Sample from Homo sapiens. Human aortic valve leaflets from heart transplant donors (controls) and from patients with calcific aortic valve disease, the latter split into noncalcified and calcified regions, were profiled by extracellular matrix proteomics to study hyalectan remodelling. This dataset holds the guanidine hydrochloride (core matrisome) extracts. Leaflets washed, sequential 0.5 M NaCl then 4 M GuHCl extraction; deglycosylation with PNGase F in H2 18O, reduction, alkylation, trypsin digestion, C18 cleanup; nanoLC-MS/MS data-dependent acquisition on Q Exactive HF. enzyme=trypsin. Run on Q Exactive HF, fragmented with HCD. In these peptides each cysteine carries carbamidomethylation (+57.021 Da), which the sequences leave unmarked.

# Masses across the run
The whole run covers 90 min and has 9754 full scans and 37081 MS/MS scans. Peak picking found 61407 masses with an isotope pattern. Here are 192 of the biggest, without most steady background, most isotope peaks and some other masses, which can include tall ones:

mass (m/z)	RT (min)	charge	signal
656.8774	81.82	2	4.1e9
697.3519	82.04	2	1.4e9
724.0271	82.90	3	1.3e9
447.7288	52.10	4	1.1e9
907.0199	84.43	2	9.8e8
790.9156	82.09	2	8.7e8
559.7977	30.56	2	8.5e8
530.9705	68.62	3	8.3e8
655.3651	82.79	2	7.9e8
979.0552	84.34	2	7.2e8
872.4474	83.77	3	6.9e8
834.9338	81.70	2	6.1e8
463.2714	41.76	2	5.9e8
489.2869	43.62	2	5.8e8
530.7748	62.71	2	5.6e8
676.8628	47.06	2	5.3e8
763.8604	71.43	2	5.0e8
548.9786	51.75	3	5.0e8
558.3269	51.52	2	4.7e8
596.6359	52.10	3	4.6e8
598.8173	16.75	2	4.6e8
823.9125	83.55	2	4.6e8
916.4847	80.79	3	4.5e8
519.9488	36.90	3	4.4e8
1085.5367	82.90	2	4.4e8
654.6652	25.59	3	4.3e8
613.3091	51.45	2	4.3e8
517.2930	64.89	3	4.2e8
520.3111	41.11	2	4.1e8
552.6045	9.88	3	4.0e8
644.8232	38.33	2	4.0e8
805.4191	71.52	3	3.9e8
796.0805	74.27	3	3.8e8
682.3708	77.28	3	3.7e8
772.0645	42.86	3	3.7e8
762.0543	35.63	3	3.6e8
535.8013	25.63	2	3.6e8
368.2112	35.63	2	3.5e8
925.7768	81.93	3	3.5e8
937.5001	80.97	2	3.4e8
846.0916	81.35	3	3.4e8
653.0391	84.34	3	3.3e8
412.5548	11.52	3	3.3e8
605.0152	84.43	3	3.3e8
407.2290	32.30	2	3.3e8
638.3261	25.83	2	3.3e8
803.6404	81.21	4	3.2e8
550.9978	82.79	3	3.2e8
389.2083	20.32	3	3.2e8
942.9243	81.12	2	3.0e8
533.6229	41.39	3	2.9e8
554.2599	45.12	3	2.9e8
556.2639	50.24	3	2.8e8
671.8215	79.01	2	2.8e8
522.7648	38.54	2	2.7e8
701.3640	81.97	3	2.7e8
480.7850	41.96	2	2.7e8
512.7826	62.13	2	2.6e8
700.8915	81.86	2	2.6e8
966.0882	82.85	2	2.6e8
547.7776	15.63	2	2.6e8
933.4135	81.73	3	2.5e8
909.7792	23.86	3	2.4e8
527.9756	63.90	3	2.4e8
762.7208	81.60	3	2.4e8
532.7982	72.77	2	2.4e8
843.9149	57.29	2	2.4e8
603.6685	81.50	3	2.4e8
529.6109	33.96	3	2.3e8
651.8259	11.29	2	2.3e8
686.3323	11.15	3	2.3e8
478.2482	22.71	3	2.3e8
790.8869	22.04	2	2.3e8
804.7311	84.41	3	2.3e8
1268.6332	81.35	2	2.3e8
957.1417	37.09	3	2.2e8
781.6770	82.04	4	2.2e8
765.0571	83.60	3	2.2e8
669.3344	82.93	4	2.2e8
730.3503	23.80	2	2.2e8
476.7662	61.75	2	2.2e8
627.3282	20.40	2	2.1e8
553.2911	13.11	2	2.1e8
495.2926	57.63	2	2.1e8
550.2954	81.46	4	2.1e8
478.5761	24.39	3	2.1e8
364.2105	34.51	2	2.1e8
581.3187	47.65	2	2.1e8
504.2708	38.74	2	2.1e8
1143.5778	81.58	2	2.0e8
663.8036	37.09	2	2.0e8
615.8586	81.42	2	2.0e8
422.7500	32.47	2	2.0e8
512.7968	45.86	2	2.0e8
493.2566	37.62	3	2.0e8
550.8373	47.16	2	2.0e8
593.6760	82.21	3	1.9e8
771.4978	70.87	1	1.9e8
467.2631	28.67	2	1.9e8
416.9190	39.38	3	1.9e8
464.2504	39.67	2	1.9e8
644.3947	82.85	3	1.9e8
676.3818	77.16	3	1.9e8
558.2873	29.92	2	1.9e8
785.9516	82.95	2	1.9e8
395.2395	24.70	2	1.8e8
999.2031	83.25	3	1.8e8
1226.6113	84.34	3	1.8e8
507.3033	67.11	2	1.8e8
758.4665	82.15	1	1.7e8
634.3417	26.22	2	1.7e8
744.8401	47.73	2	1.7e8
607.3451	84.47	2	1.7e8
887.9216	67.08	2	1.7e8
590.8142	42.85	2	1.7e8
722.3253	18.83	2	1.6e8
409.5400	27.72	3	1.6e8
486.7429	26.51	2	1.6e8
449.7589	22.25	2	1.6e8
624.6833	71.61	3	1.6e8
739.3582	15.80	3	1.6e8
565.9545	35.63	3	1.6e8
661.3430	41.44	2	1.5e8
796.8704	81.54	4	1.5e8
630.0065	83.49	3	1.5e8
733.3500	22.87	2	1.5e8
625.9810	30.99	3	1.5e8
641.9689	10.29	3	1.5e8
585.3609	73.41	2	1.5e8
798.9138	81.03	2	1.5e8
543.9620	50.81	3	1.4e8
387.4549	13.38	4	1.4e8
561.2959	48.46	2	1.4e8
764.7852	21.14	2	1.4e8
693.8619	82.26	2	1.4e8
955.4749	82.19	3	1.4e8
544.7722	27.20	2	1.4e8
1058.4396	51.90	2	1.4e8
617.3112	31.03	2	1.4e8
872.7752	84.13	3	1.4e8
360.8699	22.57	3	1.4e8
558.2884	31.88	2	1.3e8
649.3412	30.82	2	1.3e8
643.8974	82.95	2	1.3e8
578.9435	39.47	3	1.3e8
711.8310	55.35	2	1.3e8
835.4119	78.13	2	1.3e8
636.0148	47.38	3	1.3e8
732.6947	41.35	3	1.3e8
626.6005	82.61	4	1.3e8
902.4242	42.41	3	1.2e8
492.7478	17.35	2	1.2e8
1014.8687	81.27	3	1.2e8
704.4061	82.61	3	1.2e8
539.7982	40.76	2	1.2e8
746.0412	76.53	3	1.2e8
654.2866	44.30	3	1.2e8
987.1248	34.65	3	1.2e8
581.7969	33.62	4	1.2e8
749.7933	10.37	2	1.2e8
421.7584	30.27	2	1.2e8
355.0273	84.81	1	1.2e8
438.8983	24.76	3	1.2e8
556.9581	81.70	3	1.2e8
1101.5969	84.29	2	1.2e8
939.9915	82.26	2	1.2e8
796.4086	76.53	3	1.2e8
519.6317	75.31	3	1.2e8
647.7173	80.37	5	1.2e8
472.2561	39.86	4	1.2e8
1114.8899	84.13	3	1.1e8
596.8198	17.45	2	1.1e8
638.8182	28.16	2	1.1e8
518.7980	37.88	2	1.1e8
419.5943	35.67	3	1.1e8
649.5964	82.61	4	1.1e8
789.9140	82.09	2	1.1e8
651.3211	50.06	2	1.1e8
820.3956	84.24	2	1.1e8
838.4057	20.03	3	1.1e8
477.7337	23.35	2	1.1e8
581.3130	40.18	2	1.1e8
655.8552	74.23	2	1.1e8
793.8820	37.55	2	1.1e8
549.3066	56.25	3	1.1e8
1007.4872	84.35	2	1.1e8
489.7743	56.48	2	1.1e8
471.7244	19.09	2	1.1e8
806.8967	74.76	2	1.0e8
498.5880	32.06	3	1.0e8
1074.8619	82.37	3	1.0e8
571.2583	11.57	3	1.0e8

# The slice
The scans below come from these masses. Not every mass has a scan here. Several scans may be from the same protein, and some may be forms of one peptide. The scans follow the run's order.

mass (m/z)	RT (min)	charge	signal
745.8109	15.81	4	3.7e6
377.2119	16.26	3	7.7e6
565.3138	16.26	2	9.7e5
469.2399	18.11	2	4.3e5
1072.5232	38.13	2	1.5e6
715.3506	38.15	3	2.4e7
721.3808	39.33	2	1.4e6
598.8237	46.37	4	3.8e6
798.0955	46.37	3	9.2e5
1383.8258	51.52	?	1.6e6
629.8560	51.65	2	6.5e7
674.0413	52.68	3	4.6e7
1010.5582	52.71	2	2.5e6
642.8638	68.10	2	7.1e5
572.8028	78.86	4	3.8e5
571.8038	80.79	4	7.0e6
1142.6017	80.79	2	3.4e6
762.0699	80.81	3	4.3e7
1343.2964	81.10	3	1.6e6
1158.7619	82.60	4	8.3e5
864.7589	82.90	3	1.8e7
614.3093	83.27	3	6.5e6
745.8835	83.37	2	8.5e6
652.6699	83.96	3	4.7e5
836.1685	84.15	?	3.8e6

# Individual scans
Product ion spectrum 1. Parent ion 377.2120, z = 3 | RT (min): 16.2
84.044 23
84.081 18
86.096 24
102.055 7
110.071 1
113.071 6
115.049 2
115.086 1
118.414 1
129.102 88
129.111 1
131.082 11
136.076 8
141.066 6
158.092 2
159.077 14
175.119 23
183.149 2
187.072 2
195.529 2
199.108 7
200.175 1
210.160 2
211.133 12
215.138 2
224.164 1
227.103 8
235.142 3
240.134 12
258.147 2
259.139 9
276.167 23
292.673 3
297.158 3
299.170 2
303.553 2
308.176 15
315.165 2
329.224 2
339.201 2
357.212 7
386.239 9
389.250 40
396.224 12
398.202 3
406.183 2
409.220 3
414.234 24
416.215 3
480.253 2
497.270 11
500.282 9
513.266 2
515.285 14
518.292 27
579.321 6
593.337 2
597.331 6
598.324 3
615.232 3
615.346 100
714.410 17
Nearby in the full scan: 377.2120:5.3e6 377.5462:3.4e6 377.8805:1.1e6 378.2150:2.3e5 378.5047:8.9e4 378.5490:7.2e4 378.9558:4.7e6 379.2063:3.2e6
Best hit: TGEKVPEITR
Reliability: secure, 99%
Protein: Tenascin (TNC, P24821)
Fragment assignments: 615.346 = y5 | 389.250 = y3 | 518.292 = y4 | 414.234 = internal GEKV | 86.096 = imm(L/I) | 276.167 = y2 | 84.044 = imm(E-H2O) | 175.119 = y1 | 84.081 = imm(K-NH3) | 714.410 = y6 | 308.176 = y5(2+) | 159.077 = b2 | 515.285 = b5 | 131.082 = a2 | 497.270 = b5-H2O | 259.139 = y2-NH3 | 500.282 = y4-H2O | 227.103 = internal PE | 199.108 = internal PE-CO | 357.212 = internal EKV | 102.055 = imm(E) | 597.331 = y5-H2O | 141.066 = b2-H2O | 416.215 = b4 | 297.158 = internal GEK-H2O | 598.324 = y5-NH3 | 398.202 = b4-H2O | 315.165 = internal GEK | 187.072 = internal GE | 299.170 = y5-H2O(2+) | 258.147 = b5(2+) | 339.201 = internal EKV-H2O | 158.092 = y1-NH3 | 215.138 = internal IT

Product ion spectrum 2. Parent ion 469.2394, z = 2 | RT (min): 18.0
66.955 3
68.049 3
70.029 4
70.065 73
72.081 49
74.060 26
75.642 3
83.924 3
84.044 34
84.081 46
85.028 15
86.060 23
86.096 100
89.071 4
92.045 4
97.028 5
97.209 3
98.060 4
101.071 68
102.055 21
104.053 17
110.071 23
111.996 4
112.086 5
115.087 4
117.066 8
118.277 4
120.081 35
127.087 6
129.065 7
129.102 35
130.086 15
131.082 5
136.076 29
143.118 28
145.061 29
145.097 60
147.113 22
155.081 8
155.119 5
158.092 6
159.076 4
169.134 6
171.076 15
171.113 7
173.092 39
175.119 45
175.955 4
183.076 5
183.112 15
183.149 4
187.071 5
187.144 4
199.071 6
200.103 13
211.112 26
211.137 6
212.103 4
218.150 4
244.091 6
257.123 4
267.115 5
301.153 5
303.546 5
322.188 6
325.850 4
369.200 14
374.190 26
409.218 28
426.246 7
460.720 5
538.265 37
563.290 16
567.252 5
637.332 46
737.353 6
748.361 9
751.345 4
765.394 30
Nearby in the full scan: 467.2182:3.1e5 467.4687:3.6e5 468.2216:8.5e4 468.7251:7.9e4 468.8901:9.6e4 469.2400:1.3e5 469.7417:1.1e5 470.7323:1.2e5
Best hit: TAQVESFR
Reliability: secure, 99%
Protein: Tenascin (TNC, P24821)
Fragment assignments: 101.071 = imm(Q) | 145.097 = a2 | 72.081 = imm(V) | 637.332 = y5 | 175.119 = y1 | 173.092 = b2 | 538.265 = y4 | 120.081 = imm(F) | 84.044 = imm(E-H2O) | 765.394 = y6 | 409.218 = y3 | 374.190 = y6-H2O(2+) | 74.060 = a1 | 102.055 = imm(E) | 748.361 = y6-NH3 | 155.081 = b2-H2O | 322.188 = y2 | 158.092 = y1-NH3 | 301.153 = b3 | 112.086 = imm(R-NH3) | 460.720 = prec-NH3(2+)

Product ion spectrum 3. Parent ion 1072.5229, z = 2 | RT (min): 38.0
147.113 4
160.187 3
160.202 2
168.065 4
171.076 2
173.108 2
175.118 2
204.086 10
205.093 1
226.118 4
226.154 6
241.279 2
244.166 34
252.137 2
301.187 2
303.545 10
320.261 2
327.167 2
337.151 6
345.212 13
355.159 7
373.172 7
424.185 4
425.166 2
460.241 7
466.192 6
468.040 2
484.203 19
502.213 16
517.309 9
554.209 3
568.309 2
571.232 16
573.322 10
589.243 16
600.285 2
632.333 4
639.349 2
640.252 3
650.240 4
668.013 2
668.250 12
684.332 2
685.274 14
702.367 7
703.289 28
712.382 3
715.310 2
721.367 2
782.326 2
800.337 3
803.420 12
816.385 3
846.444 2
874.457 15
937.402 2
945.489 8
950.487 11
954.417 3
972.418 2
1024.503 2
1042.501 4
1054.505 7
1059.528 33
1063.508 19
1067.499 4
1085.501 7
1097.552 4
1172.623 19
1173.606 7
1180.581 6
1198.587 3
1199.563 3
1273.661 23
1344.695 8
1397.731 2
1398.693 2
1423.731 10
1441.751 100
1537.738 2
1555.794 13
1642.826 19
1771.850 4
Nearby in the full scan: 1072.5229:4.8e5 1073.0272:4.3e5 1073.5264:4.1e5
Best hit: EDKESNPATINAATELDTPK
Reliability: secure, 99%
Protein: Tenascin (TNC, P24821)
Fragment assignments: 1441.751 = y14 | 244.166 = y2 | 1059.528 = y10 | 703.289 = b6 | 1273.661 = y12 | 1063.508 = prec-H2O(2+) | 1172.623 = y11 | 484.203 = b4-H2O | 1642.826 = y16 | 589.243 = b5 | 502.213 = b4 | 571.232 = b5-H2O | 874.457 = y8 | 685.274 = b6-H2O | 1555.794 = y15 | 345.212 = y3 | 803.420 = y7 | 950.487 = y18(2+) | 1423.731 = y14-H2O | 573.322 = y5 | 1344.695 = y13 | 945.489 = y9 | 460.241 = y4 | 702.367 = y6 | 355.159 = b3-H2O | 373.172 = b3 | 1085.501 = b10 | 226.154 = y2-H2O | 1771.850 = y17 | 1067.499 = b10-H2O | 1042.501 = y10-NH3 | 147.113 = y1 | 800.337 = b7 | 954.417 = b9-H2O | 712.382 = y14-H2O(2+) | 1199.563 = b11 | 972.418 = b9 | 568.309 = internal PATINA | 782.326 = b7-H2O | 721.367 = y14(2+) | 600.285 = b11(2+)

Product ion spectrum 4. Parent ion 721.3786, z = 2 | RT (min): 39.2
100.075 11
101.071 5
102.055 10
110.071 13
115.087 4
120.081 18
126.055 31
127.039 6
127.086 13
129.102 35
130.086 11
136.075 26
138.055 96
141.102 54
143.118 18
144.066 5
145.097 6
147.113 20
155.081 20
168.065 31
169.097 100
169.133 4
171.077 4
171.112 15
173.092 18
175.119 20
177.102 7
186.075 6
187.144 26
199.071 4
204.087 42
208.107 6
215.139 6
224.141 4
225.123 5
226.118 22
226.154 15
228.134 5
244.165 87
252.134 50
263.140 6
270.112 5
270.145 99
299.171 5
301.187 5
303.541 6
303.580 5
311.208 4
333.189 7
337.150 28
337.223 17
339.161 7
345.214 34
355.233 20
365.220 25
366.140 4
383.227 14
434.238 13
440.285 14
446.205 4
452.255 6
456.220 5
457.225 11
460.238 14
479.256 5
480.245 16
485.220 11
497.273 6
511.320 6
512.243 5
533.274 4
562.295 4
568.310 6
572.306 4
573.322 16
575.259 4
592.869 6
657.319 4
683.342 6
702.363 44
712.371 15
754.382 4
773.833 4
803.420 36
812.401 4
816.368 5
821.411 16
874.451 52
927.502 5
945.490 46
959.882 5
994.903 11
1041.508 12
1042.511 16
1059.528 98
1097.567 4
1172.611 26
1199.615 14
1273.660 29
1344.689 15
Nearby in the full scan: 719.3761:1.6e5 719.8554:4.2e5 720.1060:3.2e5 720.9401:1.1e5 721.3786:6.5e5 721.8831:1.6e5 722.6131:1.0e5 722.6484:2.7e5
Compared with scan 3, this peptide measures about 702.29 Da lighter. Recurring here: scan 3's y6, y7, y8, y9, y10, y11, y12 and y13. Moved by the same mass: scan 3's b11 to 497.273 (b5 here).
Best hit: PATINAATELDTPK
Reliability: secure, 99%
Protein: Tenascin (TNC, P24821)
Fragment assignments: 169.097 = b2 | 270.145 = b3 | 1059.528 = y10 | 244.165 = y2 | 141.102 = a2 | 874.451 = y8 | 252.134 = b3-H2O | 945.490 = y9 | 702.363 = y6 | 803.420 = y7 | 129.102 = y1-H2O | 345.214 = y3 | 1273.660 = y12 | 187.144 = internal TI-CO | 1172.611 = y11 | 365.220 = b4-H2O | 147.113 = y1 | 355.233 = a4 | 155.081 = internal AT-H2O | 173.092 = internal AT | 573.322 = y5 | 480.245 = b5-NH3 | 1042.511 = y10-NH3 | 226.154 = y2-H2O | 1344.689 = y13 | 712.371 = prec-H2O(2+) | 460.238 = y4 | 383.227 = b4 | 1041.508 = y10-H2O | 130.086 = y1-NH3 | 102.055 = imm(E) | 497.273 = b5 | 215.139 = internal TI | 145.097 = internal AT-CO | 568.310 = b6 | 299.171 = internal INA | 228.134 = internal IN | 479.256 = b5-H2O

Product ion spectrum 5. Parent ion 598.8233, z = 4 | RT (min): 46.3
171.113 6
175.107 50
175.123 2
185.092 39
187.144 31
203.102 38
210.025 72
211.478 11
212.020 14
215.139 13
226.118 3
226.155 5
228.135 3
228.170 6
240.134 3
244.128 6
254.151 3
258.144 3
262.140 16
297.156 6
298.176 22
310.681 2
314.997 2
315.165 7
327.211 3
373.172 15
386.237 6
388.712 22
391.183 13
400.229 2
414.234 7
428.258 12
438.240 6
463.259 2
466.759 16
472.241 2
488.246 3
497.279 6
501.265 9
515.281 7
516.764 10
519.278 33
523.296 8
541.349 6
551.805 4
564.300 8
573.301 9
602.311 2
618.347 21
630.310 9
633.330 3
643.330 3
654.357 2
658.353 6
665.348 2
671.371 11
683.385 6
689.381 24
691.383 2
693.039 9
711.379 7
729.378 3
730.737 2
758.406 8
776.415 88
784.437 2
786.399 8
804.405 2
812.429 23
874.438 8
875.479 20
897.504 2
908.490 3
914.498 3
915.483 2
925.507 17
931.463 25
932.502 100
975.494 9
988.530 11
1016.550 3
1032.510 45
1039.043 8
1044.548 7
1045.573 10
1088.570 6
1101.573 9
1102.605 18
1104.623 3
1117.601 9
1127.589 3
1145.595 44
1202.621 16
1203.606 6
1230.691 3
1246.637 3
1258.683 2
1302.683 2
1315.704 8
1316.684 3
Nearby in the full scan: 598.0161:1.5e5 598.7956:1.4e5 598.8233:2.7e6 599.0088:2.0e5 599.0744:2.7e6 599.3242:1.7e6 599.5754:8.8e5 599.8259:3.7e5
Best hit: TTLTGLRPGTEYGIGVSAVKEDK
Reliability: secure, 99%
Protein: Tenascin (TNC, P24821)
Fragment assignments: 932.502 = y9 | 776.415 = y7 | 175.107 = a2 | 185.092 = b2-H2O | 203.102 = b2 | 519.278 = y4 | 187.144 = internal TL-CO | 689.381 = y6 | 388.712 = y7(2+) | 298.176 = b3-H2O | 618.347 = y5 | 875.479 = y8 | 1102.605 = y11 | 466.759 = y9(2+) | 262.140 = y2 | 373.172 = y3-H2O | 391.183 = y3 | 215.139 = internal TL | 428.258 = internal TGLR | 988.530 = y19(2+) | 671.371 = y6-H2O | 1045.573 = y10 | 693.039 = y20(3+) | 501.265 = y4-H2O | 523.296 = y10(2+) | 1039.043 = y20(2+) | 758.406 = y7-H2O | 564.300 = b11(2+) | 315.165 = internal GVSA | 438.240 = y8(2+) | 228.170 = internal VK | 386.237 = internal SAVK | 171.113 = internal GL | 244.128 = y2-H2O | 551.805 = y11(2+) | 258.144 = internal KE | 914.498 = y9-H2O | 240.134 = internal KE-H2O | 228.135 = internal GIG | 633.330 = y12(2+) | 1127.589 = b11 | 327.211 = internal GLR | 665.348 = b13-H2O(2+) | 730.737 = y21(3+) | 472.241 = internal VKED | 915.483 = y9-NH3 | 897.504 = b9

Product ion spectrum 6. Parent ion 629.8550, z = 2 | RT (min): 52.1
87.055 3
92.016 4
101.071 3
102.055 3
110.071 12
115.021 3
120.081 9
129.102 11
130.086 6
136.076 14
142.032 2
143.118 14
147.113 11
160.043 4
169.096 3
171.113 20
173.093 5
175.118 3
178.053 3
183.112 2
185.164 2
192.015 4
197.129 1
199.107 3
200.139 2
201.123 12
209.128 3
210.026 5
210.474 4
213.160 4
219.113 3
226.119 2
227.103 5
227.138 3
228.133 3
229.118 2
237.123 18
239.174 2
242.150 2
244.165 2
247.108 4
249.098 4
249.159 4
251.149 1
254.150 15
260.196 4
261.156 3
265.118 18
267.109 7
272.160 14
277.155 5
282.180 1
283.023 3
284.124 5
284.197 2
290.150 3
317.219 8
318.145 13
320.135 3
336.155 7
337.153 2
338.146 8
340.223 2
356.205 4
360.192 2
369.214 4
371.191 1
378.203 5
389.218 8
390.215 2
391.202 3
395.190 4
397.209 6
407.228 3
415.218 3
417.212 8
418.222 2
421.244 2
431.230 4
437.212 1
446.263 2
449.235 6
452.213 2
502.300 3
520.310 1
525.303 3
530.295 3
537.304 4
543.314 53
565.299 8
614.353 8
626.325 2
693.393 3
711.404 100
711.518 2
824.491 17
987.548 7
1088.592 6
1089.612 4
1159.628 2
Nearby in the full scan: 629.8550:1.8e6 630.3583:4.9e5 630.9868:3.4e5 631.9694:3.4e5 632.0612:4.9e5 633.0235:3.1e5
Best hit: VATYLPAPEGLK
Reliability: secure, 99%
Protein: Tenascin (TNC, P24821)
Fragment assignments: 711.404 = y7 | 543.314 = y5 | 171.113 = b2 | 237.123 = internal TY-CO | 265.118 = internal TY | 824.491 = y8 | 254.150 = b3-H2O | 272.160 = b3 | 136.076 = imm(Y) | 143.118 = a2 | 318.145 = internal ATY-H2O | 147.113 = y1 | 129.102 = y1-H2O | 565.299 = internal PAPEGL | 614.353 = y6 | 317.219 = y3 | 417.212 = b4-H2O | 336.155 = internal ATY | 987.548 = y9 | 130.086 = y1-NH3 | 397.209 = internal PEGL | 1088.592 = y10 | 378.203 = internal TYL | 277.155 = internal YL | 173.093 = internal AT | 227.103 = internal PE | 284.124 = internal PEG | 249.159 = internal YL-CO | 260.196 = y2 | 247.108 = internal TY-H2O | 356.205 = y7(2+) | 395.190 = internal PAPE | 169.096 = internal PA | 525.303 = y5-H2O | 530.295 = b5-H2O | 693.393 = y7-H2O | 102.055 = imm(E) | 199.107 = internal PE-CO | 360.192 = internal TYL-H2O | 1159.628 = y11 | 452.213 = internal PAPEG | 244.165 = a3 | 446.263 = y4 | 282.180 = internal LPA

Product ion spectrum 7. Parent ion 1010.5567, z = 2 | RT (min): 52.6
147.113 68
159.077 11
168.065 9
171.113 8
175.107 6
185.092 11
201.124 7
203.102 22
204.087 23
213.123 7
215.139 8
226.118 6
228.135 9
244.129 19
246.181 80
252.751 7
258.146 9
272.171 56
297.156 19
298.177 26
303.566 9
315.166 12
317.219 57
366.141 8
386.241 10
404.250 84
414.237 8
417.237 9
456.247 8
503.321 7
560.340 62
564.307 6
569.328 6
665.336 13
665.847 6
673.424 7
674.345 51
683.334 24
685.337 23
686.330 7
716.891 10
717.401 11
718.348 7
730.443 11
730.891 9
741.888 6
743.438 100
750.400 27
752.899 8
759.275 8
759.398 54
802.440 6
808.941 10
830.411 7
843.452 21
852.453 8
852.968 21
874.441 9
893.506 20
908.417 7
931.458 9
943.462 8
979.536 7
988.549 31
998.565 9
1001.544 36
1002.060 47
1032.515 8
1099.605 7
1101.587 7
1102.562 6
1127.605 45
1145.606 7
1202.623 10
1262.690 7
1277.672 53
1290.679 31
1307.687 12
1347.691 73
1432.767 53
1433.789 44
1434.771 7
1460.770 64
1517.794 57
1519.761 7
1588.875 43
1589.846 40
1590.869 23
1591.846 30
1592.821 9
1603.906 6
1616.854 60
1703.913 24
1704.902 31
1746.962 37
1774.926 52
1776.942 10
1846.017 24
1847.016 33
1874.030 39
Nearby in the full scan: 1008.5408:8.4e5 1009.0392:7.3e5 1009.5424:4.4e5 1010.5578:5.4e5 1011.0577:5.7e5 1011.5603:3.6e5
Against scan 5, the neutral mass is about 372.17 Da lighter. Recurring here: that scan's b2, b11 and b11(2+). Moved by the same mass: scan 5's y4 to 147.113 (y1 here), y5 to 246.181 (y2 here), y6 to 317.219 (y3 here), y7 to 404.250 (y4 here), y8 to 503.321 (y5 here).
Best hit: TTLTGLRPGTEYGIGVSAVK
Reliability: secure, 99%
Protein: Tenascin (TNC, P24821)
Fragment assignments: 743.438 = b7 | 404.250 = y4 | 246.181 = y2 | 1347.691 = b13 | 147.113 = y1 | 1460.770 = b14 | 560.340 = y6 | 1616.854 = b16 | 1517.794 = b15 | 317.219 = y3 | 759.398 = b15(2+) | 1277.672 = y13 | 1774.926 = b18 | 674.345 = b13(2+) | 1002.060 = prec-NH3(2+) | 1127.605 = b11 | 1433.789 = y14 | 1588.875 = a16 | 1874.030 = b19 | 1001.544 = prec-H2O(2+) | 1847.016 = a19 isotope | 1704.902 = y17 | 1290.679 = b12 | 750.400 = b15-H2O(2+) | 298.177 = b3-H2O | 1703.913 = b17 | 1846.017 = a19 | 203.102 = b2 | 843.452 = b17-H2O(2+) | 852.968 = y17(2+) | 893.506 = y9 | 244.129 = internal GVS | 665.336 = b13-H2O(2+) | 315.166 = internal GVSA | 185.092 = b2-H2O | 159.077 = internal TG | 730.443 = y8 | 717.401 = y14(2+) | 386.241 = y4-H2O | 808.941 = b16(2+) | 730.891 = b14(2+) | 228.135 = internal GIG | 258.146 = internal VSA | 417.237 = b4 | 998.565 = b10 | 456.247 = b5-H2O | 852.453 = b17(2+) | 171.113 = internal GL | 215.139 = internal TL | 503.321 = y5 | 673.424 = y7 | 1099.605 = a11 | 665.847 = b13-NH3(2+) | 569.328 = b6-H2O | 175.107 = a2 | 1603.906 = y16 | 226.118 = internal GVS-H2O | 564.307 = b11(2+) | 802.440 = y16(2+)

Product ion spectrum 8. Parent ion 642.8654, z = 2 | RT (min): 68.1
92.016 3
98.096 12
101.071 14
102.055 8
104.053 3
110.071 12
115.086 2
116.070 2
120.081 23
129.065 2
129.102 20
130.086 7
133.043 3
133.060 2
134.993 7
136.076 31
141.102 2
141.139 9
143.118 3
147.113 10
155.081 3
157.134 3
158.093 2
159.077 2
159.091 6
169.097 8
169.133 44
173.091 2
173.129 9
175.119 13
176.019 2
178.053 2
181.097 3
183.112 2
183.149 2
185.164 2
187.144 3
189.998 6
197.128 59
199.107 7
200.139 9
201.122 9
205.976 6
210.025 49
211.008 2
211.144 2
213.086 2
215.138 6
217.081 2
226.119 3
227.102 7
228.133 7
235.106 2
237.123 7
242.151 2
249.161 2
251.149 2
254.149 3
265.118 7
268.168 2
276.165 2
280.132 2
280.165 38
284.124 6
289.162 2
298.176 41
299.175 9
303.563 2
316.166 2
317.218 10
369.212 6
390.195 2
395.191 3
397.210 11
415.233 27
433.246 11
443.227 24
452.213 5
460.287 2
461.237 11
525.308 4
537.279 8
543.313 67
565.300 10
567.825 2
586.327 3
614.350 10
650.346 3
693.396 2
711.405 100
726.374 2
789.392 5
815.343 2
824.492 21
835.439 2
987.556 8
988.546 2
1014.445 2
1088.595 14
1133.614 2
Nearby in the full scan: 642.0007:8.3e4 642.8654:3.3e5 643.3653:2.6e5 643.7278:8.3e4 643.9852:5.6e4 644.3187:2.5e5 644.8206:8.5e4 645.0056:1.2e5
Compared with scan 6, this peptide measures about 26.02 Da heavier. Shared peaks include that scan's y1, y3, y5, y6, y7, y8, y9 and y10. Shifted by that mass: scan 6's b2 to 197.128, b3 to 298.176.
Best hit: (+26.02)-VATYLPAPEGLK
Reliability: probable, 90%
Protein: Tenascin (TNC, P24821)
Fragment assignments: 711.405 = y7 | 543.313 = y5 | 197.128 = b2 | 169.133 = a2 | 298.176 = b3 | 280.165 = b3-H2O | 136.076 = imm(Y) | 443.227 = b4-H2O | 824.492 = y8 | 129.102 = y1-H2O | 1088.595 = y10 | 98.096 = a1 | 397.210 = internal PEGL | 461.237 = b4 | 433.246 = a4 | 614.350 = y6 | 565.300 = internal PAPEGL | 147.113 = y1 | 317.218 = y3 | 987.556 = y9 | 102.055 = imm(E) | 169.097 = internal PA | 227.102 = internal PE | 199.107 = internal PE-CO | 130.086 = y1-NH3 | 265.118 = internal TY | 237.123 = internal TY-CO | 284.124 = internal PEG | 452.213 = internal PAPEG | 525.308 = y5-H2O | 395.191 = internal PAPE | 155.081 = internal AT-H2O | 173.091 = internal AT | 183.149 = internal LP-CO | 141.102 = internal PA-CO | 693.396 = y7-H2O | 211.144 = internal LP

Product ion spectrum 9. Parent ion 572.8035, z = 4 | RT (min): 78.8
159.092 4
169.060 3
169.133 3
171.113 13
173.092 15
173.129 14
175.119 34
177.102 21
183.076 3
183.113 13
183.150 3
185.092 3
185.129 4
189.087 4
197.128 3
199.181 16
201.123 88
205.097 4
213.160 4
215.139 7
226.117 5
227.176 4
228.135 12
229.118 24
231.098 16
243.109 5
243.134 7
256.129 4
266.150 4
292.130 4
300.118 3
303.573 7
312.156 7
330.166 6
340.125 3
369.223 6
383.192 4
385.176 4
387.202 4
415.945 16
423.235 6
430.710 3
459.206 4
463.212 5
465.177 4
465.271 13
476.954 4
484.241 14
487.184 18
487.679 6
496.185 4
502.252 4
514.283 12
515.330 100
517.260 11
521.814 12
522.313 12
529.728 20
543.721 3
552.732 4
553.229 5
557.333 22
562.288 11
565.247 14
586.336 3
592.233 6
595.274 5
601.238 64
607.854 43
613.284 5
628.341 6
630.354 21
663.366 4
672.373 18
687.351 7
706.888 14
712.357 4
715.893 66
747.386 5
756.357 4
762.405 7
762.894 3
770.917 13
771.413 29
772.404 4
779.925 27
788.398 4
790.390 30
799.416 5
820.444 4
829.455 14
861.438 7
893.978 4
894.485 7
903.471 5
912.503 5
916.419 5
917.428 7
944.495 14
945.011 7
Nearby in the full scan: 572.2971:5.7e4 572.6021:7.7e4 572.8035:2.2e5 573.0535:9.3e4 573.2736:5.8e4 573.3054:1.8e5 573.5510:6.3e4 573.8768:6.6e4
Best hit: DLTATEVQSETALLTW(+3.99)RPPR
Reliability: probable, 85%
Protein: Tenascin (TNC, P24821)
Fragment assignments: 201.123 = a2 | 715.893 = y12(2+) | 607.854 = y10(2+) | 175.119 = y1 | 771.413 = y13-NH3(2+) | 779.925 = y13(2+) | 229.118 = b2 | 557.333 = y9(2+) | 672.373 = y11(2+) | 231.098 = internal TE | 199.181 = internal LL-CO | 173.092 = internal TA | 484.241 = b5-H2O | 706.888 = y12-H2O(2+) | 944.495 = y16(2+) | 829.455 = y14(2+) | 770.917 = y13-H2O(2+) | 465.271 = y7(2+) | 228.135 = internal VQ | 522.313 = y8(2+) isotope | 521.814 = y8(2+) | 312.156 = b3-H2O | 894.485 = y15(2+) isotope | 215.139 = internal LT | 369.223 = y3 | 330.166 = b3 | 799.416 = y6-NH3 | 613.284 = b6-H2O | 912.503 = y7-NH3 | 227.176 = internal LL | 820.444 = y14-H2O(2+) | 159.092 = imm(W) | 292.130 = internal TW(+3.99) | 185.129 = internal AL | 663.366 = y11-H2O(2+) | 383.192 = b4-H2O | 712.357 = b7-H2O | 893.978 = y15(2+) | 502.252 = b5 | 197.128 = internal LT-H2O

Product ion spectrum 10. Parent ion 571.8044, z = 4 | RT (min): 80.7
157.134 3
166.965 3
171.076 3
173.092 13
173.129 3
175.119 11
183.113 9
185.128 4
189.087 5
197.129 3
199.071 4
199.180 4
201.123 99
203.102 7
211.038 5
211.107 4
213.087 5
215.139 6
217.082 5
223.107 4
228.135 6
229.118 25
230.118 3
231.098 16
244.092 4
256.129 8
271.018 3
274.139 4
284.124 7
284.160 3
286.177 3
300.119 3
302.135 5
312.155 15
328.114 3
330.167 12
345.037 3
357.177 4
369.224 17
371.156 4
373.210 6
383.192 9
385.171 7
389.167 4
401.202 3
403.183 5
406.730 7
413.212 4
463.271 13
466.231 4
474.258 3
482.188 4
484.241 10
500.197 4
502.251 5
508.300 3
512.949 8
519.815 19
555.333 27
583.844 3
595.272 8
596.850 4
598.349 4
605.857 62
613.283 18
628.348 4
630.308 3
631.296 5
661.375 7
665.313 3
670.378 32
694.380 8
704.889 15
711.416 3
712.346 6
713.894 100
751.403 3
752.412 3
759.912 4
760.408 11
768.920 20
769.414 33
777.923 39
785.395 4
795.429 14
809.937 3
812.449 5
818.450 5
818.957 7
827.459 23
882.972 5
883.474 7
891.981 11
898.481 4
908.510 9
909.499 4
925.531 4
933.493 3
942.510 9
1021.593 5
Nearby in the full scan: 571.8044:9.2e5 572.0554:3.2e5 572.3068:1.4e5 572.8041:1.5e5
Compared with scan 9, the neutral mass is about 4.00 Da lighter. Recurring here: that scan's b2, b3, b5, y1 and y3. Moved by the same mass, divided by the ion's charge: that scan's y7(2+) to 463.271, y8(2+) to 519.815, y9(2+) to 555.333, y10(2+) to 605.857, y11(2+) to 670.378.
Best hit: DLTATEVQSETALLTWRPPR
Reliability: secure, 99%
Protein: Tenascin (TNC, P24821)
Fragment assignments: 713.894 = y12(2+) | 201.123 = a2 | 605.857 = y10(2+) | 777.923 = y13(2+) | 769.414 = y13-NH3(2+) | 670.378 = y11(2+) | 555.333 = y9(2+) | 229.118 = b2 | 827.459 = y14(2+) | 768.920 = y13-H2O(2+) | 519.815 = y8(2+) | 613.283 = b6-H2O | 369.224 = y3 | 231.098 = internal TE | 312.155 = b3-H2O | 704.889 = y12-H2O(2+) | 795.429 = y6-NH3 | 173.092 = internal TA | 463.271 = y7(2+) | 330.167 = b3 | 891.981 = y15(2+) | 175.119 = y1 | 484.241 = b5-H2O | 908.510 = y7-NH3 | 383.192 = b4-H2O | 942.510 = y16(2+) | 256.129 = internal TAT-H2O | 694.380 = y5-NH3 | 406.730 = y6(2+) | 818.957 = y14-H2O(2+) isotope | 883.474 = y15-NH3(2+) | 661.375 = y11-H2O(2+) | 203.102 = internal TE-CO | 284.124 = internal ATE-H2O | 712.346 = b7-H2O | 228.135 = internal VQ | 373.210 = a4 | 215.139 = internal LT | 217.082 = internal SE | 631.296 = b6 | 812.449 = y6 | 189.087 = internal SE-CO | 302.135 = internal ATE | 882.972 = y15-H2O(2+) | 213.087 = internal TE-H2O | 502.251 = b5 | 818.450 = y14-H2O(2+) | 1021.593 = y8-NH3 | 403.183 = internal TATE | 596.850 = y10-H2O(2+) | 185.128 = internal AL | 274.139 = internal TAT | 211.107 = b2-H2O | 199.071 = internal SE-H2O | 925.531 = y7 | 389.167 = internal SETA | 357.177 = internal EVQ | 508.300 = y4-NH3 | 401.202 = b4 | 286.177 = internal LTA | 474.258 = a5 | 933.493 = y16-H2O(2+) | 157.134 = internal AL-CO | 197.129 = internal LT-H2O

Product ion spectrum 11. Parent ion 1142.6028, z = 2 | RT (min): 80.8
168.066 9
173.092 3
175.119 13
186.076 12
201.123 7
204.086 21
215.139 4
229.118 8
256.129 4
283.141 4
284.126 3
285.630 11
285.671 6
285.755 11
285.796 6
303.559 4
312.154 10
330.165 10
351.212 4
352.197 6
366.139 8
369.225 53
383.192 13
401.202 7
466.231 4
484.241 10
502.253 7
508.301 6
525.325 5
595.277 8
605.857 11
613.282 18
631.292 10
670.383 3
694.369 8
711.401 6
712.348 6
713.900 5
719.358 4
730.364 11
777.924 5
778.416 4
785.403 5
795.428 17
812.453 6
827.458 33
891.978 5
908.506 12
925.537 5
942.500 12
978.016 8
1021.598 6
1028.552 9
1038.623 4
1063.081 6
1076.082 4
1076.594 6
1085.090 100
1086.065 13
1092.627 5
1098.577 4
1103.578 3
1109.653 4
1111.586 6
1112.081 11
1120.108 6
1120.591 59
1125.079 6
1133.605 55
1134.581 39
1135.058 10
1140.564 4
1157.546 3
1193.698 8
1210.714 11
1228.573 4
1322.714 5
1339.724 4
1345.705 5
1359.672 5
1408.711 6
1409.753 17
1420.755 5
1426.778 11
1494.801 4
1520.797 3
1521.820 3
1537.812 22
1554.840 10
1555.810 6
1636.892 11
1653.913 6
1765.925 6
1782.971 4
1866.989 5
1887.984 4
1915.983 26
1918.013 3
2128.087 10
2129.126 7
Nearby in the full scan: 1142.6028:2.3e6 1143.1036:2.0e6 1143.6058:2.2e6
The same neutral mass as scan 10, in a different charge state and at about the same time. Shared peaks include scan 10's y7, y10(2+), y11(2+), y12(2+), y13(2+), y14(2+), y15(2+) and y16(2+).
Best hit: DLTATEVQSETALLTWRPPR
Reliability: secure, 99%
Protein: Tenascin (TNC, P24821)
Fragment assignments: 1085.090 = y19(2+) | 1133.605 = prec-H2O(2+) | 369.225 = y3 | 827.458 = y14(2+) | 1915.983 = b17 | 1537.812 = y13-NH3 | 613.282 = b6-H2O | 1409.753 = y12-NH3 | 795.428 = y6-NH3 | 383.192 = b4-H2O | 175.119 = y1 | 908.506 = y7-NH3 | 942.500 = y16(2+) | 730.364 = b7 | 605.857 = y10(2+) | 1426.778 = y12 | 1210.714 = y10 | 1636.892 = y14-NH3 | 1554.840 = y13 | 312.154 = b3-H2O | 330.165 = b3 | 631.292 = b6 | 484.241 = b5-H2O | 1028.552 = y18(2+) | 1193.698 = y10-NH3 | 978.016 = y17(2+) | 229.118 = b2 | 694.369 = y5-NH3 | 401.202 = b4 | 502.253 = b5 | 201.123 = a2 | 711.401 = y5 | 1765.925 = y15-NH3 | 352.197 = y3-NH3 | 1021.598 = y8-NH3 | 1653.913 = y14 | 712.348 = b7-H2O | 812.453 = y6 | 508.301 = y4-NH3 | 1555.810 = b15-H2O | 1866.989 = y16-NH3 | 1359.672 = b13 | 777.924 = y13(2+) | 925.537 = y7 | 1092.627 = y9-NH3 | 713.900 = y12(2+) | 891.978 = y15(2+) | 525.325 = y4 | 1322.714 = y11-NH3 | 1228.573 = b12-H2O | 1109.653 = y9 | 1782.971 = y15 | 1887.984 = a17 | 1038.623 = y8 | 1076.082 = y19-H2O(2+) | 351.212 = y3-H2O | 215.139 = internal LT | 173.092 = internal TA | 1157.546 = b11-H2O | 670.383 = y11(2+)

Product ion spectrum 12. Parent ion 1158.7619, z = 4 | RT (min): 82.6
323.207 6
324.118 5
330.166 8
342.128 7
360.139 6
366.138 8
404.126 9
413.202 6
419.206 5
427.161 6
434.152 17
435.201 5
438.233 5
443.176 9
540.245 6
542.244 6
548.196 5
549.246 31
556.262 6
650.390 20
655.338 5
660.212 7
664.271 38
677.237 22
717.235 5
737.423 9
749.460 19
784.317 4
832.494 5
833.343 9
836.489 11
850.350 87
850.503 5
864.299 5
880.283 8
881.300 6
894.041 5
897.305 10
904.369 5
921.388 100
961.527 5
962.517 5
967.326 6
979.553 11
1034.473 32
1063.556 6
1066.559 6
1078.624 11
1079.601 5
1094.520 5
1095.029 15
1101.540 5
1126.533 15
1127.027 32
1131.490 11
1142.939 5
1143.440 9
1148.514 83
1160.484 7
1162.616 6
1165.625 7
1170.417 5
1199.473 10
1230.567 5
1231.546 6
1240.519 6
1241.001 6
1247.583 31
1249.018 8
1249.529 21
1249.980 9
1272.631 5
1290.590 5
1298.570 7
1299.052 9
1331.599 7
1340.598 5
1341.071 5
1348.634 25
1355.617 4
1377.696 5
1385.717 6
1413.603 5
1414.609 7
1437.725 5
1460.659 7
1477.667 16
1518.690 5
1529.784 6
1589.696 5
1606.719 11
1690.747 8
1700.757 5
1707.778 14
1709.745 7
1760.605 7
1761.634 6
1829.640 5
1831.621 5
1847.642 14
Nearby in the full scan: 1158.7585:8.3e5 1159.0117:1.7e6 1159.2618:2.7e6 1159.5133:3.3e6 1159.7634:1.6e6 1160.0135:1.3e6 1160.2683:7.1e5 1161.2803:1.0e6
Best hit: CICNEGYSGEDCSEVSPPKDLVVTEVTEETVNLAWDNEMR
Reliability: secure, 99%
Protein: Tenascin (TNC, P24821)
Fragment assignments: 921.388 = y7 | 850.350 = y6 | 1148.514 = y9 | 664.271 = y5 | 1034.473 = y8 | 1247.583 = y10 | 549.246 = y4 | 1348.634 = y11 | 677.237 = b5 | 1249.529 = b22(2+) isotope | 650.390 = internal PPKDLV | 434.152 = b3 | 1477.667 = y12 | 1847.642 = b16 | 1707.778 = y14 | 1131.490 = y9-NH3 | 1606.719 = y13 | 1199.473 = b21(2+) | 404.126 = internal CNE | 1143.440 = b20(2+) isotope | 1249.018 = b22(2+) | 330.166 = internal VTE | 1690.747 = y14-NH3 | 880.283 = b7-NH3 | 1460.659 = y12-NH3 | 660.212 = b5-NH3 | 1298.570 = b23(2+) | 1331.599 = y11-NH3 | 1760.605 = b15 | 342.128 = internal TEE-H2O | 1240.519 = b22-NH3(2+) | 323.207 = internal PPK | 413.202 = internal EVSP | 967.326 = b8-NH3 | 360.139 = internal TEE | 438.233 = internal PPKD | 1142.939 = b20(2+) | 1170.417 = b10 | 717.235 = b6-NH3 | 904.369 = y7-NH3 | 435.201 = y3 | 1589.696 = y13-NH3 | 1829.640 = b16-H2O | 548.196 = b4 | 1413.603 = b25(2+) | 1230.567 = y10-NH3

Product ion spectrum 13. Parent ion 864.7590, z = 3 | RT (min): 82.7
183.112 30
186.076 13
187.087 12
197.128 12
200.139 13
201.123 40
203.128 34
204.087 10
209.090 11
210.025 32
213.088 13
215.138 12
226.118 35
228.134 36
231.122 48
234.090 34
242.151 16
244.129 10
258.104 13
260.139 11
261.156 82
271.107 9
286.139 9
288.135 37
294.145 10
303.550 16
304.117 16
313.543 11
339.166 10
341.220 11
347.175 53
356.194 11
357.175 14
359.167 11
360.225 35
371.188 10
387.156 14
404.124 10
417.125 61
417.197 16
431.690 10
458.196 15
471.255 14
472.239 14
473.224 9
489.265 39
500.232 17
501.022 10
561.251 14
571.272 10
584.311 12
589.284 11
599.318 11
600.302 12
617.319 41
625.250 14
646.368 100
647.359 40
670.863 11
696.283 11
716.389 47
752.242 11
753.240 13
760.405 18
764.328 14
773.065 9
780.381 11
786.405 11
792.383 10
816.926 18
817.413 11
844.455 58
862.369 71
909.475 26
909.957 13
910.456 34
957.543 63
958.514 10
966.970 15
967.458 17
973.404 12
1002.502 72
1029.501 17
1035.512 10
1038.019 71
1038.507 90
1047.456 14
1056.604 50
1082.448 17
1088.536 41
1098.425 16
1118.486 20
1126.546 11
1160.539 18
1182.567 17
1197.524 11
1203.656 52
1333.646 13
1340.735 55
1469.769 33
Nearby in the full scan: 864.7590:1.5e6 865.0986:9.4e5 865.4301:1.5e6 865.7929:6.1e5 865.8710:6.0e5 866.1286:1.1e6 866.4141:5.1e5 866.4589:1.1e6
Best hit: LN(+0.98)WTAADNAYEHFVIQVQEVNK at M+2
Reliability: uncertain, 40%
Other candidates: LNWTAADNAYEHFVIQVQEVNK at M+3 (outside chance, 35%); LNWTAADN(+0.98)AYEHFVIQVQEVNK at M+2 (outside chance, 15%)
Either deamidation, or the instrument picked a heavier isotope.
Protein: Tenascin (TNC, P24821)
Fragment assignments (top candidate): 261.156 = y2 | 1002.502 = y17(2+) | 1038.019 = y18(2+) | 957.543 = y8 | 844.455 = y7 | 1340.735 = y11 | 1203.656 = y10 | 1056.604 = y9 | 716.389 = y6 | 1088.536 = y19(2+) | 617.319 = y5 | 201.123 = a2 | 489.265 = y4 | 360.225 = y3 | 1469.769 = y12 | 909.475 = y15(2+) | 816.926 = y13(2+) | 1029.501 = y18-NH3(2+) | 966.970 = y16(2+) | 471.255 = y4-H2O | 357.175 = internal VQE | 472.239 = y4-NH3 | 600.302 = y5-NH3 | 599.318 = y5-H2O | 341.220 = internal VIQ | 356.194 = internal QVQ | 670.863 = y11(2+) | 339.166 = internal VQE-H2O | 244.129 = y2-NH3

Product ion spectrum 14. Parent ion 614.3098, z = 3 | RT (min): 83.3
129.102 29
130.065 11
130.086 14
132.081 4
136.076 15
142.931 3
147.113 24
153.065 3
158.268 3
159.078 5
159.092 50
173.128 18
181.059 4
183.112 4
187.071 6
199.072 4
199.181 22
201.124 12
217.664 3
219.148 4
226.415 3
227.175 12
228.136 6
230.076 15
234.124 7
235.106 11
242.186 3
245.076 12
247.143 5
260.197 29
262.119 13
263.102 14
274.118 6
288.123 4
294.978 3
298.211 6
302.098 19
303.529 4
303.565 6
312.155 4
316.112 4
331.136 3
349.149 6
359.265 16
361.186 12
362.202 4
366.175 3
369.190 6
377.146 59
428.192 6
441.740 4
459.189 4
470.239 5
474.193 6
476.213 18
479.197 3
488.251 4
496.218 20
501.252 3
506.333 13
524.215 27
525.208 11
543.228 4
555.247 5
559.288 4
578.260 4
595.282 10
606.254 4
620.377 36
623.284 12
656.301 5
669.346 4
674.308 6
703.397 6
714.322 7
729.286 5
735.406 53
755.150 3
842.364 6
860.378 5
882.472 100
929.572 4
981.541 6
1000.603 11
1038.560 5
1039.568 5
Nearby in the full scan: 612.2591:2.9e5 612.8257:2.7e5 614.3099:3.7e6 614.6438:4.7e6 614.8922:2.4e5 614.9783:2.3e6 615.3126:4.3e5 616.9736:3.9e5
Best hit: LSWTADEGVFDNFVLK
Reliability: secure, 99%
Protein: Tenascin (TNC, P24821)
Fragment assignments: 882.472 = y7 | 377.146 = internal FDN | 735.406 = y6 | 159.092 = imm(W) | 620.377 = y5 | 260.197 = y2 | 129.102 = y1-H2O | 524.215 = internal FDNF | 147.113 = y1 | 302.098 = internal DEG | 173.128 = a2 | 476.213 = internal VFDN | 359.265 = y3 | 230.076 = internal DN | 130.086 = y1-NH3 | 263.102 = internal FD | 506.333 = y4 | 262.119 = internal NF | 245.076 = internal DE | 361.186 = internal NFV | 201.124 = b2 | 235.106 = internal FD-CO | 234.124 = internal NF-CO | 274.118 = internal SW | 187.071 = internal AD | 369.190 = b3-H2O | 842.364 = b8-H2O | 674.308 = b6 | 981.541 = y8 | 860.378 = b8 | 656.301 = b6-H2O | 159.078 = internal AD-CO | 1039.568 = y9 isotope | 247.143 = internal VF | 470.239 = b4-H2O | 1038.560 = y9 | 441.740 = y7(2+) | 219.148 = internal VF-CO | 559.288 = b5 | 316.112 = internal ADE | 488.251 = b4 | 183.112 = b2-H2O | 242.186 = y2-H2O
Looks chimeric with: LIALLEVLSQK [z=2] - 227.175 = b2 | 298.211 = b3 | 362.202 = y3 | 703.397 = y6 | 929.572 = y8 | 1000.603 = y9

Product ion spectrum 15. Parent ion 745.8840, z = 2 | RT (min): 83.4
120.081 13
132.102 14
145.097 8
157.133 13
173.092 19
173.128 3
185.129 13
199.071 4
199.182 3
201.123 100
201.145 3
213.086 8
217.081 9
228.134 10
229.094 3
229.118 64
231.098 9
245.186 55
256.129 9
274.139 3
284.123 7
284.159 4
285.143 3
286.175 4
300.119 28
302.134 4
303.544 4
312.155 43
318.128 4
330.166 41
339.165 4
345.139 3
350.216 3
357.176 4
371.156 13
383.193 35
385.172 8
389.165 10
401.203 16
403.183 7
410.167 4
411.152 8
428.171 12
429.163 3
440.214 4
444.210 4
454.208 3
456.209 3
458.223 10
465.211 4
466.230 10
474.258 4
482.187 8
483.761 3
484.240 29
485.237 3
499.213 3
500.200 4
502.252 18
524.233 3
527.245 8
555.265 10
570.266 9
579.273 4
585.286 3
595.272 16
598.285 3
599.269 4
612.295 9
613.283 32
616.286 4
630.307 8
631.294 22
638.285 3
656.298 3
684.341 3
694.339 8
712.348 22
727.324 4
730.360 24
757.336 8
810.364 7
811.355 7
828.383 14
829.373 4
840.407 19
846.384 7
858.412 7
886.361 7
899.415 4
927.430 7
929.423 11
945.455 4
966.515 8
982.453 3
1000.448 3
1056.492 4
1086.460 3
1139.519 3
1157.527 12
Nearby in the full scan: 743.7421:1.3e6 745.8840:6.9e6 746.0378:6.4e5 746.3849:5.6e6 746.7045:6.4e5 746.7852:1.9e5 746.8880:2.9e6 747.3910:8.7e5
Relative to scan 10, the neutral mass is about 793.44 Da lighter. The peaks in common include that scan's b2, b3, b4, b5 and b6. Moved by the same mass: that scan's y7 to 132.102 (y1 here).
Best hit: DLTATEVQSETALL
Reliability: secure, 99%
Protein: Tenascin (TNC, P24821)
Fragment assignments: 201.123 = a2 | 229.118 = b2 | 245.186 = y2 | 312.155 = b3-H2O | 330.166 = b3 | 383.193 = b4-H2O | 613.283 = b6-H2O | 484.240 = b5-H2O | 300.119 = internal SET-H2O | 730.360 = b7 | 712.348 = b7-H2O | 631.294 = b6 | 840.407 = b8-H2O | 173.092 = internal TA | 502.252 = b5 | 401.203 = b4 | 132.102 = y1 | 157.133 = internal AL-CO | 185.129 = internal AL | 1157.527 = b11-H2O | 458.223 = internal TEVQ | 389.165 = internal SETA | 228.134 = internal VQ | 217.081 = internal SE | 256.129 = internal TAT-H2O | 231.098 = internal TE | 145.097 = internal TA-CO | 213.086 = internal TE-H2O | 403.183 = internal TATE | 284.123 = internal ATE-H2O | 858.412 = b8 | 286.175 = internal LTA | 945.455 = b9 | 357.176 = internal EVQ | 318.128 = internal SET | 1056.492 = b10-H2O | 302.134 = internal ATE | 474.258 = a5 | 339.165 = internal EVQ-H2O | 199.071 = internal SE-H2O | 444.210 = internal EVQS | 274.139 = internal TAT | 345.139 = internal QSE

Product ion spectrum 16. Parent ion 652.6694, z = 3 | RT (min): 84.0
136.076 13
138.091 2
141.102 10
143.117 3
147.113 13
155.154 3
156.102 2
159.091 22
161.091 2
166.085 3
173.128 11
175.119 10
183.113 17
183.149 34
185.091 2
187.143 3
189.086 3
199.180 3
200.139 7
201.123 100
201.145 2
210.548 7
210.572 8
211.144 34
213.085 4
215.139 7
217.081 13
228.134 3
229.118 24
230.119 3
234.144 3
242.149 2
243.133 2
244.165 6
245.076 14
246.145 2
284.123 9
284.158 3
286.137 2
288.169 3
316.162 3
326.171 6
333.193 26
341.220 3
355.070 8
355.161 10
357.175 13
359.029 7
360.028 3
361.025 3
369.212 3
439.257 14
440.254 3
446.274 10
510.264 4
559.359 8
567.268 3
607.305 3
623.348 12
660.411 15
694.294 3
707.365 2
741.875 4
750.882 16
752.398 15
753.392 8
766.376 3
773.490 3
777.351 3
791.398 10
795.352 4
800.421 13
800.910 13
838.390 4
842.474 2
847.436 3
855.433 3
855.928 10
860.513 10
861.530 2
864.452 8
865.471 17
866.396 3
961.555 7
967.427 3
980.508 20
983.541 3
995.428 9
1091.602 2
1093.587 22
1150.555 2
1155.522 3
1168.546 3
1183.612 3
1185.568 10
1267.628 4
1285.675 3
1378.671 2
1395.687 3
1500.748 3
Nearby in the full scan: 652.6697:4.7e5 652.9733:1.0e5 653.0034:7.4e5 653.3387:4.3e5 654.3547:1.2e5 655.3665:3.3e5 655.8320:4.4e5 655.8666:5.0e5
Best hit: no confident match

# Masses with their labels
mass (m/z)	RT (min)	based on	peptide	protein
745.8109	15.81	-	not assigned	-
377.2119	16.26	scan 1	TGEKVPEITR	TNC
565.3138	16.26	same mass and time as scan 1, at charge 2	TGEKVPEITR	TNC
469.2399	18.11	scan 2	TAQVESFR	TNC
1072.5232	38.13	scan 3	EDKESNPATINAATELDTPK	TNC
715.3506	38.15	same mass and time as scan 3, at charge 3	EDKESNPATINAATELDTPK	TNC
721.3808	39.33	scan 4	PATINAATELDTPK	TNC
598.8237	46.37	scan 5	TTLTGLRPGTEYGIGVSAVKEDK	TNC
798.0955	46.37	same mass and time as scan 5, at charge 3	TTLTGLRPGTEYGIGVSAVKEDK	TNC
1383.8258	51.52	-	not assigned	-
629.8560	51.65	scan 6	VATYLPAPEGLK	TNC
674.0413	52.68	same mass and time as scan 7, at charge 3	TTLTGLRPGTEYGIGVSAVK	TNC
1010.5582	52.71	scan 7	TTLTGLRPGTEYGIGVSAVK	TNC
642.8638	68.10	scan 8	(+26.02)-VATYLPAPEGLK	TNC
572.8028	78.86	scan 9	DLTATEVQSETALLTW(+3.99)RPPR	TNC
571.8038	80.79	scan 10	DLTATEVQSETALLTWRPPR	TNC
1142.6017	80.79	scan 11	DLTATEVQSETALLTWRPPR	TNC
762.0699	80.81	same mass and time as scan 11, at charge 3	DLTATEVQSETALLTWRPPR	TNC
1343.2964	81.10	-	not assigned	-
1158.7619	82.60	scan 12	CICNEGYSGEDCSEVSPPKDLVVTEVTEETVNLAWDNEMR	TNC
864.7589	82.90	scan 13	LN(+0.98)WTAADNAYEHFVIQVQEVNK at M+2 (uncertain)	TNC
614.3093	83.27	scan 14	LSWTADEGVFDNFVLK	TNC
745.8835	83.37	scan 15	DLTATEVQSETALL	TNC
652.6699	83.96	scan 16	not assigned	-
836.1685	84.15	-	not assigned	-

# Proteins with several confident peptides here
- Scans 1, 2, 3, 4, 5, 6, 7, 8, 9, 10, 11, 12, 13, 14 and 15: 12 peptides of Tenascin (TNC, P24821). These scans cover residues 609-648, 708-719, 950-989, 1365-1386, 1638-1653, 1734-1741, 1834-1843 and 1892-1911 of its 2201 residues.